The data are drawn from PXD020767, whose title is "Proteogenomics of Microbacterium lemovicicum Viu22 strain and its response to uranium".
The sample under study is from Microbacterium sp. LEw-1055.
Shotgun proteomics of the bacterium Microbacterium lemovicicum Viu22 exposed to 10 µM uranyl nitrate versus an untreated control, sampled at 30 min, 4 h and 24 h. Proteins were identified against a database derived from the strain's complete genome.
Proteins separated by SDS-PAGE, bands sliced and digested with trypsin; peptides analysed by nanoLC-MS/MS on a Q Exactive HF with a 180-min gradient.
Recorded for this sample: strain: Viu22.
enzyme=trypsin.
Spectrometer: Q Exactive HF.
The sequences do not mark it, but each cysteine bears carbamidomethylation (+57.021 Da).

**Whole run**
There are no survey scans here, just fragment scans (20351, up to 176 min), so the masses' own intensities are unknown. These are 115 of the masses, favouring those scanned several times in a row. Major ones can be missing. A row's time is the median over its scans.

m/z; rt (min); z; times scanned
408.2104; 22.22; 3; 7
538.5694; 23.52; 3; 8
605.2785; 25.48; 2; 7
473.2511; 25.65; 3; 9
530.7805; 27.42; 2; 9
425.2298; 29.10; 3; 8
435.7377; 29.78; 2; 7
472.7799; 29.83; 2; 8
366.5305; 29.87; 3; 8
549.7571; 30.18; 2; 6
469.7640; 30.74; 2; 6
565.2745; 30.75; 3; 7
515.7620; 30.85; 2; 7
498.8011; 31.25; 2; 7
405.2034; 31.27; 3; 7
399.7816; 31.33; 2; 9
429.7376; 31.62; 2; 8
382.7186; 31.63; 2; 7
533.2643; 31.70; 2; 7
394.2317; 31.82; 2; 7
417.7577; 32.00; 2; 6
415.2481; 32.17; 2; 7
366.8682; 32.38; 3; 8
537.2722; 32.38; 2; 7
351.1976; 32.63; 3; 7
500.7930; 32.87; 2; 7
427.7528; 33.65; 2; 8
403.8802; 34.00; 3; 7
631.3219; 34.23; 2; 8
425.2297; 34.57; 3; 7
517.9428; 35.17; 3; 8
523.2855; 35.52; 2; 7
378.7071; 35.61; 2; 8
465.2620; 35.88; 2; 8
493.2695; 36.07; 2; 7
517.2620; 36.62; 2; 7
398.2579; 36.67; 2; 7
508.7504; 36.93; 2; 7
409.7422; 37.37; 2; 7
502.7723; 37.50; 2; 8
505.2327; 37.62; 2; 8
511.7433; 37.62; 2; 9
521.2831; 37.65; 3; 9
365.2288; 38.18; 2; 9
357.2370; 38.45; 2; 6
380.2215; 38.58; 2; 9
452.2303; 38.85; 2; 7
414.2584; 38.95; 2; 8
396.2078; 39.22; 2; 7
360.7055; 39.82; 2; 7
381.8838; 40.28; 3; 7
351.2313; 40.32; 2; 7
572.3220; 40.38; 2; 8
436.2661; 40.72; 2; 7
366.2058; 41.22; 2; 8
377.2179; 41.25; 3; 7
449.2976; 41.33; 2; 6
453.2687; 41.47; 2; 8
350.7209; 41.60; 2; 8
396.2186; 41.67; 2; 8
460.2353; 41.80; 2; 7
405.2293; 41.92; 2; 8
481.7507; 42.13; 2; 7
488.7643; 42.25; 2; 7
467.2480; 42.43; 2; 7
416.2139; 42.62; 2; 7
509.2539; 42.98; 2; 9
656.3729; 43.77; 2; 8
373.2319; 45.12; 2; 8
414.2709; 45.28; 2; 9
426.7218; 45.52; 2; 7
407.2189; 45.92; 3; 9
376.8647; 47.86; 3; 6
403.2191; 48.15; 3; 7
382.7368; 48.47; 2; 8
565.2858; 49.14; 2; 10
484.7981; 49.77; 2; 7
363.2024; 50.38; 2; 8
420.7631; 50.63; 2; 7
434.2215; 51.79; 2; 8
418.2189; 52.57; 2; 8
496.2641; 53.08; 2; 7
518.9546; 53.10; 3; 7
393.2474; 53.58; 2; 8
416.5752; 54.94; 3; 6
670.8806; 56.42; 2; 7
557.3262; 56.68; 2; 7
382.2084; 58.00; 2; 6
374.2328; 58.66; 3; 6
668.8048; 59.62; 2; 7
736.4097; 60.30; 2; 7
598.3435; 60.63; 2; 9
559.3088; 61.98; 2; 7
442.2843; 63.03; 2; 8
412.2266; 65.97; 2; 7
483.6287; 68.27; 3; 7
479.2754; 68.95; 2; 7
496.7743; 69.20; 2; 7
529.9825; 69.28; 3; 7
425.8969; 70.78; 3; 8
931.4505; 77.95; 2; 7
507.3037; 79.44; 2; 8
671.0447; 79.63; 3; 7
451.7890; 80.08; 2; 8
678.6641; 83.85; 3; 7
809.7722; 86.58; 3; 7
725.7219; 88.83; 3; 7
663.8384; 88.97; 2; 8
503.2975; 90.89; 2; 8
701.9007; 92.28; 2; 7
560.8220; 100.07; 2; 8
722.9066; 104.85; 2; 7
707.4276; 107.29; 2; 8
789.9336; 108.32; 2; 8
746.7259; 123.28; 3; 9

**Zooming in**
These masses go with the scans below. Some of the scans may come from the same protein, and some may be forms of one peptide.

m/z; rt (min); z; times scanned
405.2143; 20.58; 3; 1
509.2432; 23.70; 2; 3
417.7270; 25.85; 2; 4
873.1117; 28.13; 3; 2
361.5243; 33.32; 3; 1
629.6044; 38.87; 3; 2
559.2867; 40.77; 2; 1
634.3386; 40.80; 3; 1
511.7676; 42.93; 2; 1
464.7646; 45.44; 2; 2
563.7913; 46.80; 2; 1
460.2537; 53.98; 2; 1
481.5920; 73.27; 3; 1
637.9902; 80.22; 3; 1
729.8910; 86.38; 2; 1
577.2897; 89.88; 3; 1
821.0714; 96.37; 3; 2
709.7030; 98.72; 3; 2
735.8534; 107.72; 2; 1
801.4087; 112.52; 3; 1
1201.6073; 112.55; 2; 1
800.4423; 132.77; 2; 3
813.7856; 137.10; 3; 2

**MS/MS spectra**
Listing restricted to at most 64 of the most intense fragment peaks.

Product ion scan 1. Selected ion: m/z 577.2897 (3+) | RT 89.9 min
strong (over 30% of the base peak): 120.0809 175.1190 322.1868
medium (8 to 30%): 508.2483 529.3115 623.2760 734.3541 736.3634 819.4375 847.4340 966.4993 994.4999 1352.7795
Peaks accounted for: {"y1 +R": 175.1190, "y2 +F": 322.1868, "y4 +GE": 508.2483, "y5 +D": 623.2760, "y6 +I": 736.3634, "b6": 734.3541, "b7 +L": 847.4340, "b8 +F": 994.4999, "a7": 819.4375, "a8": 966.4993, "Imm-F": 120.0809}
Assignment: LREDYGLFIDGEFR - 0.99

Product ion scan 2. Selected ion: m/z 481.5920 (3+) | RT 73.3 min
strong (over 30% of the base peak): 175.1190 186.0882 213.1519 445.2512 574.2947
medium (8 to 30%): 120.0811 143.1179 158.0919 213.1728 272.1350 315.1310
Peaks accounted for: {"y1 +R": 175.1190, "y4 +GVN": 445.2512, "y5 +E": 574.2947, "b2 +AN": 186.0882, "b3 +E": 315.1310, "y2-NH3": 272.1350, "a2": 158.0919}
Assignment: ANELISAGLEGVNR - 0.90

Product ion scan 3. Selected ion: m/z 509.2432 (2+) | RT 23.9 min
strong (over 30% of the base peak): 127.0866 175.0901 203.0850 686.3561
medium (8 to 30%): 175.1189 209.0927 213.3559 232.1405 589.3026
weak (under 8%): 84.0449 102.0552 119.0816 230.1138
Peaks accounted for: {"y1 +R": 175.1189, "y2 +G": 232.1405, "y6": 589.3026, "y7 +P": 686.3561, "b2 +AM": 203.0850, "a2": 175.0901, "Imm-E-H2O": 84.0449, "Imm-E": 102.0552}
Assignment: AMEPGSNVGR - 0.99

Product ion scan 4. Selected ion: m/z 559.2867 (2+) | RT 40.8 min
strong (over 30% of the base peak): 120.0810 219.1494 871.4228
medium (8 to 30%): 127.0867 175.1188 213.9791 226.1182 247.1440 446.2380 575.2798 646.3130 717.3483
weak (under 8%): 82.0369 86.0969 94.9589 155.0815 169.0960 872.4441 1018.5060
Peaks accounted for: {"y1 +R": 175.1188, "y4 +AAE": 446.2380, "y5 +E": 575.2798, "y6 +A": 646.3130, "y7 +A": 717.3483, "y9 +GP": 871.4228, "b2 +FV": 247.1440, "a2": 219.1494, "int GP-CO": 127.0867, "int GP": 155.0815, "int PA": 169.0960, "int GPA": 226.1182, "Imm-F": 120.0810}
Assignment: FVGPAAEAAER - 0.99

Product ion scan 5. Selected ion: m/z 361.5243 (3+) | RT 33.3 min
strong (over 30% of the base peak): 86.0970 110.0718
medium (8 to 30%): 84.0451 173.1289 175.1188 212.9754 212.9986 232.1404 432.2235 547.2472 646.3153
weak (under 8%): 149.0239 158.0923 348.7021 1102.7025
Peaks accounted for: {"y1 +R": 175.1188, "y2 +G": 232.1404, "y4 +AE": 432.2235, "y5 +D": 547.2472, "y6 +V": 646.3153, "y1-NH3": 158.0923, "Imm-E-H2O": 84.0451, "Imm-L/I": 86.0970, "Imm-H": 110.0718}
Assignment: VSLHVDAEGR - 0.99

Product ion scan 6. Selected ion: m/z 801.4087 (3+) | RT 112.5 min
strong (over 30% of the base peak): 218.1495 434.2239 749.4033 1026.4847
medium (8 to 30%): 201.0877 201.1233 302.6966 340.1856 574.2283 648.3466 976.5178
Peaks accounted for: {"y2 +AK": 218.1495, "y4 +TD": 434.2239, "y6 +TI": 648.3466, "y7 +T": 749.4033, "y9 +NL": 976.5178, "b3 +LPE": 340.1856, "b10": 1026.4847, "y2-NH3": 201.1233, "int AE": 201.0877}
Assignment: LPELWGGSADLAESNLTTITDAK - 0.90

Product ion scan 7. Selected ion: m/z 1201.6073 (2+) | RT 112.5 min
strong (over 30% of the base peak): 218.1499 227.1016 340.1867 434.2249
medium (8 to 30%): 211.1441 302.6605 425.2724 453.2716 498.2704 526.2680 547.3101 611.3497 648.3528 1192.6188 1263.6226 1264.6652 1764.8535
Same neutral mass as scan 6, at another charge and at about the same time. The peaks in common include scan 6's b3, y2, y4 and y6.
Peaks accounted for: {"y2 +AK": 218.1499, "y4 +TD": 434.2249, "y5 +I": 547.3101, "y6 +T": 648.3528, "y11": 1192.6188, "b2 +LP": 211.1441, "b3 +E": 340.1867, "b4 +L": 453.2716, "a4": 425.2724, "int PE": 227.1016, "int PELW": 526.2680}
Assignment: LPELWGGSADLAESNLTTITDAK - 0.90

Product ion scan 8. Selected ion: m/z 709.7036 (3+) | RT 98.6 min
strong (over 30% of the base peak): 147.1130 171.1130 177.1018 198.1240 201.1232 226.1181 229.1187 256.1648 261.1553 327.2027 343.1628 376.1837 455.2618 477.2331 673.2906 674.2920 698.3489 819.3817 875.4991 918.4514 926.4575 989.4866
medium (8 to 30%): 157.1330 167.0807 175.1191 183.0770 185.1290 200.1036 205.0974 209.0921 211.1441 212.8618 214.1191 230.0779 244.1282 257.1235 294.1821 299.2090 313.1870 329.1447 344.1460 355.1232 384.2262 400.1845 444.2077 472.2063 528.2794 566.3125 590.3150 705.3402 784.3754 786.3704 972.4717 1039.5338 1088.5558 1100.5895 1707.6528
Peaks accounted for: {"y1 +K": 147.1130, "y2 +N": 261.1553, "y3 +D": 376.1837, "y4 +T": 477.2331, "y5 +L": 590.3150, "y6 +D": 705.3402, "y7 +N": 819.3817, "y8 +V": 918.4514, "y9 +A": 989.4866, "y10 +V": 1088.5558, "b3 +AAL": 256.1648, "b4 +A": 327.2027, "b5 +Q": 455.2618, "b8 +GAD": 698.3489, "b10 +LD": 926.4575, "b11 +I": 1039.5338, "y2-NH3": 244.1282, "y9-NH3": 972.4717, "a4": 299.2090, "int AL-CO": 157.1330, "int VA": 171.1130, "int AL": 185.1290, "int AQ": 200.1036, "int DL-CO": 201.1232, "int VN": 214.1191, "int DL": 229.1187, "int ND": 230.0779, "int AQG": 257.1235, "int LAQ": 313.1870, "int VND": 329.1447, "int NDL": 343.1628, "int DLD": 344.1460, "int ALAQ": 384.2262, "int AVND": 400.1845, "int NDLT": 444.2077}
Assignment: AALAQGADLDIVAVNDLTDNK - 0.99

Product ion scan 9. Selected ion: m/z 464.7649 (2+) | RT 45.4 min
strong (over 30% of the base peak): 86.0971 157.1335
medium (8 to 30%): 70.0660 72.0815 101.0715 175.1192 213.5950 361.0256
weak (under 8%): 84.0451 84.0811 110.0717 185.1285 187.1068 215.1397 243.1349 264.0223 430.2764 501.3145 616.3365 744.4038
Peaks accounted for: {"y1 +R": 175.1192, "y4 +LAA": 430.2764, "y5 +A": 501.3145, "y6 +D": 616.3365, "y7 +Q": 744.4038, "b2 +AI": 185.1285, "a2": 157.1335, "Imm-Q-NH3": 84.0451, "Imm-L/I": 86.0971, "Imm-Q": 101.0715}
Assignment: AIQDALAAR - 0.99

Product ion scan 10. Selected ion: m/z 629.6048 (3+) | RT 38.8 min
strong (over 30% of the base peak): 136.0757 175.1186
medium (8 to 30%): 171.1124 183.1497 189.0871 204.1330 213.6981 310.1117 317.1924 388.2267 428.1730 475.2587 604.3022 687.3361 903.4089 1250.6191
Peaks accounted for: {"y1 +R": 175.1186, "y3 +AA": 317.1924, "y4 +A": 388.2267, "y5 +S": 475.2587, "y6 +E": 604.3022, "y7-CH4SO": 687.3361, "y9-CH4SO": 903.4089, "int GHD": 310.1117, "Imm-Y": 136.0757}
Assignment: AGHDFGATYSEM(ox)ESAAAR - 0.90

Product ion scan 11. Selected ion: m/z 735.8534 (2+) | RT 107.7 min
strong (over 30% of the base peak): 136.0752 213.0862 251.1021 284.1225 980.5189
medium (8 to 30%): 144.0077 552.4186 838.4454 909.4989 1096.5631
Peaks accounted for: {"y7": 838.4454, "y8 +A": 909.4989, "y9 +A": 980.5189, "a2": 251.1021, "int PD": 213.0862, "int PDA": 284.1225, "Imm-Y": 136.0752}
Assignment: DYPDAAALQFFGR - 0.90

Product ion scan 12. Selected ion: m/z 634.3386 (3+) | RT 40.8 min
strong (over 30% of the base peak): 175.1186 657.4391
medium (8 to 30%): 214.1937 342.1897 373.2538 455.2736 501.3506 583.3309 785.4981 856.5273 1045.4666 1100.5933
Peaks accounted for: {"y1 +R": 175.1186, "y3 +VV": 373.2538, "y4 +K": 501.3506, "y6 +GV": 657.4391, "y7 +Q": 785.4981, "y8 +A": 856.5273, "y10 +ED": 1100.5933, "b3 +RGQ": 342.1897, "b4 +I": 455.2736, "b5 +Q": 583.3309, "b9": 1045.4666}
Assignment: RGQIQSMEDAQGVKVVR - 0.99

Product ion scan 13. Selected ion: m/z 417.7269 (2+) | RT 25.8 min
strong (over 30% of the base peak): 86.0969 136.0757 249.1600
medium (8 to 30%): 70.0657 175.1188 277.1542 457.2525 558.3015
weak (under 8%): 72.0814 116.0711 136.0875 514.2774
Peaks accounted for: {"y1 +R": 175.1188, "y4 +PNA": 457.2525, "y5 +T": 558.3015, "b2 +YI": 277.1542, "a2": 249.1600, "Imm-P": 70.0657, "Imm-L/I": 86.0969, "Imm-Y": 136.0757}
Assignment: YITPNAR - 0.98
Protein: ATP-dependent Clp protease proteolytic subunit (NMQ05_07515, A0ACD4B9Y4, Microbacterium maritypicum)

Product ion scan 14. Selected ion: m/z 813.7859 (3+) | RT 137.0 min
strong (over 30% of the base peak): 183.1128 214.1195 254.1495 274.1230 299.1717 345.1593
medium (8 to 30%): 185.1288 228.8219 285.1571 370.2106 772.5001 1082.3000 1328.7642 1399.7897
Peaks accounted for: {"y7": 772.5001, "y13": 1328.7642, "y14 +A": 1399.7897, "b2 +LC": 274.1230, "b3 +A": 345.1593, "int AAA": 214.1195, "int AAAA": 285.1571, "int ALN": 299.1717, "int ALNA": 370.2106}
Assignment: LCALNAIAAAAAAVGDVDRLTGVVK - 0.60

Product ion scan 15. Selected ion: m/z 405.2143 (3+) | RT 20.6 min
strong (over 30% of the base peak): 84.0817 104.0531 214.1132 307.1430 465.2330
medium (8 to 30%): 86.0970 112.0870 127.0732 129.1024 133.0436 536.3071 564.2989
Peaks accounted for: {"y2 +CK": 307.1430, "b4": 465.2330, "b5 +V": 564.2989, "y1-H2O": 129.1024, "a5": 536.3071, "Imm-K-NH3": 84.0817, "Imm-L/I": 86.0970, "Imm-M": 104.0531, "Imm-R-NH3": 112.0870, "Imm-C(cam)": 133.0436}
Assignment: RHGNVMVICK - 0.90

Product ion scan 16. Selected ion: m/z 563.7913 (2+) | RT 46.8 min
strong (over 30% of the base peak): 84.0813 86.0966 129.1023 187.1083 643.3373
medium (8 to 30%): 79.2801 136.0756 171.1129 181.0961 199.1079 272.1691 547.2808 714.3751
Peaks accounted for: {"y6": 643.3373, "y7 +A": 714.3751, "y1-H2O": 129.1023, "a2": 187.1083, "int LG": 171.1129, "int PT-H2O": 181.0961, "int PT": 199.1079, "Imm-K-NH3": 84.0813, "Imm-L/I": 86.0966}
Assignment: DVPTAPDNLGK - 0.60

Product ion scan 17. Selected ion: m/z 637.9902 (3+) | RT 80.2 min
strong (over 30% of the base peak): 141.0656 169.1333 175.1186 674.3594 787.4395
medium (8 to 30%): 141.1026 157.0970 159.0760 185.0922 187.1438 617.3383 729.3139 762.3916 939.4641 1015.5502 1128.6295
Peaks accounted for: {"y1 +R": 175.1186, "y6": 617.3383, "y7 +G": 674.3594, "y8 +I": 787.4395, "y10 +DI": 1015.5502, "y11 +I": 1128.6295, "y14-H2O^2": 762.3916, "a2": 159.0760, "int PS-CO": 157.0970, "int PS": 185.0922}
Assignment: ADPSFEHIDIIGGNVATR - 0.90

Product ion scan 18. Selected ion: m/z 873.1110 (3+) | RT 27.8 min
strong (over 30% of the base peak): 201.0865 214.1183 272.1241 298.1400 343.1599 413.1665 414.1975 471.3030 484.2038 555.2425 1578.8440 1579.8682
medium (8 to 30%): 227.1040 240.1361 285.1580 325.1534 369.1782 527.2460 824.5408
Peaks accounted for: {"y4": 471.3030, "y7 +PKK": 824.5408, "y15": 1578.8440, "b3 +AAA": 214.1183, "b4 +E": 343.1599, "b5 +A": 414.1975, "b4-H2O": 325.1534, "int AAE": 272.1241, "int PAE": 298.1400, "int EAAP": 369.1782, "int PAED": 413.1665, "int PAEDA": 484.2038, "int PAEDAA": 555.2425}
Assignment: AAAEAAPAEDAAPAADEAEAPKKPARK - 0.60

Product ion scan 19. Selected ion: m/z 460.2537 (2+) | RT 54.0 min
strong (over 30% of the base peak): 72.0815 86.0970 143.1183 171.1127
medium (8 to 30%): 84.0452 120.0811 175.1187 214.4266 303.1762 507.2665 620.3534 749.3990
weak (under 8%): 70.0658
Peaks accounted for: {"y1 +R": 175.1187, "y3 +GA": 303.1762, "y5 +GF": 507.2665, "y6 +L": 620.3534, "y7 +E": 749.3990, "b2 +VA": 171.1127, "a2": 143.1183, "Imm-V": 72.0815, "Imm-E-H2O": 84.0452, "Imm-L/I": 86.0970, "Imm-F": 120.0811}
Assignment: VAELGFGAR - 0.99

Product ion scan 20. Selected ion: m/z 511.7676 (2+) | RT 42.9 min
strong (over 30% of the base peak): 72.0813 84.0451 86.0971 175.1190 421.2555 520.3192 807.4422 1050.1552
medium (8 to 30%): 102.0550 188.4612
Peaks accounted for: {"y1 +R": 175.1190, "y3 +VF": 421.2555, "y4 +V": 520.3192, "y7 +ESA": 807.4422, "Imm-V": 72.0813, "Imm-E-H2O": 84.0451, "Imm-E": 102.0550}
Assignment: QSESAVVFR - 0.90

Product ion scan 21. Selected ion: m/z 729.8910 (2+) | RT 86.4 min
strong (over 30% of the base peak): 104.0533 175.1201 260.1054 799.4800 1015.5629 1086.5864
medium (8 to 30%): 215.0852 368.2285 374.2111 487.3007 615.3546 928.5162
Peaks accounted for: {"y1 +R": 175.1201, "y3 +AQ": 374.2111, "y4 +L": 487.3007, "y5 +Q": 615.3546, "y7 +AL": 799.4800, "y8 +E": 928.5162, "y9 +S": 1015.5629, "y10 +A": 1086.5864, "b3 +AGM": 260.1054, "Imm-M": 104.0533}
Assignment: AGMLASEALQLAQR - 0.99

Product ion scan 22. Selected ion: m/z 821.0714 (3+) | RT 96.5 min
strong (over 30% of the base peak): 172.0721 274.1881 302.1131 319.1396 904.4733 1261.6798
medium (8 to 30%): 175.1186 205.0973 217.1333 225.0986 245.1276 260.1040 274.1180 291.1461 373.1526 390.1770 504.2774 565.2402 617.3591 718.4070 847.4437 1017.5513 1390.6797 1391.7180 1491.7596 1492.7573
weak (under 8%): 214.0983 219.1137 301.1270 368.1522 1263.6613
Peaks accounted for: {"y1 +R": 175.1186, "y2 +V": 274.1881, "y4 +TE": 504.2774, "y5 +L": 617.3591, "y6 +T": 718.4070, "y7 +E": 847.4437, "y8 +G": 904.4733, "y9 +L": 1017.5513, "y11 +PF": 1261.6798, "y13 +TE": 1491.7596, "b2 +NG": 172.0721, "b3 +F": 319.1396, "b4 +A": 390.1770, "b3-H2O": 301.1270, "b3-NH3": 302.1131, "b4-NH3": 373.1526, "a3": 291.1461, "int GF": 205.0973, "int PF-CO": 217.1333, "int FA": 219.1137, "int SH": 225.0986, "int PF": 245.1276, "y13 M+1": 1492.7573}
Assignment: NGFALDGASHTEPFLGETLTEVR - 0.99

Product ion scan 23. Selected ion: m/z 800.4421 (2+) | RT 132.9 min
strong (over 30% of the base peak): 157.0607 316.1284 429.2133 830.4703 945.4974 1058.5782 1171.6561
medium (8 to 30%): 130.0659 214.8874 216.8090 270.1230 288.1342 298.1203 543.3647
Peaks accounted for: {"y5": 543.3647, "y8 +ATD": 830.4703, "y9 +D": 945.4974, "y10 +I": 1058.5782, "y11 +I": 1171.6561, "b2 +EW": 316.1284, "b3 +L": 429.2133, "b2-H2O": 298.1203, "a2": 288.1342}
Assignment: EWLIIDATDVVLGR - 0.90

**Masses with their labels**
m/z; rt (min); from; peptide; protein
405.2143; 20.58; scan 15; RHGNVMVICK; -
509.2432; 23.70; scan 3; AMEPGSNVGR; -
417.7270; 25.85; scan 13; YITPNAR; ATP-dependent Clp protease proteolytic subunit (A0ACD4B9Y4)
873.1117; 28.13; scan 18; AAAEAAPAEDAAPAADEAEAPKKPARK (uncertain); -
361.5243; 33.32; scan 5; VSLHVDAEGR; -
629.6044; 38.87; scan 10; AGHDFGATYSEM(ox)ESAAAR; -
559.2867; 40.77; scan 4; FVGPAAEAAER; -
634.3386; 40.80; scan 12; RGQIQSMEDAQGVKVVR; -
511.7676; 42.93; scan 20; QSESAVVFR; -
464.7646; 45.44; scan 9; AIQDALAAR; -
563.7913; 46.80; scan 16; DVPTAPDNLGK (uncertain); -
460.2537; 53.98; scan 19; VAELGFGAR; -
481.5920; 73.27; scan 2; ANELISAGLEGVNR; -
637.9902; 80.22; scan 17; ADPSFEHIDIIGGNVATR; -
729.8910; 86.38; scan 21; AGMLASEALQLAQR; -
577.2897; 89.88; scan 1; LREDYGLFIDGEFR; -
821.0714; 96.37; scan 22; NGFALDGASHTEPFLGETLTEVR; -
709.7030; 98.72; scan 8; AALAQGADLDIVAVNDLTDNK; -
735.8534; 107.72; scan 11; DYPDAAALQFFGR; -
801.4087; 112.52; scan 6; LPELWGGSADLAESNLTTITDAK; -
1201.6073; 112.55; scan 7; LPELWGGSADLAESNLTTITDAK; -
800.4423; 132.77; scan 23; EWLIIDATDVVLGR; -
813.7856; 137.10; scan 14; LCALNAIAAAAAAVGDVDRLTGVVK (uncertain); -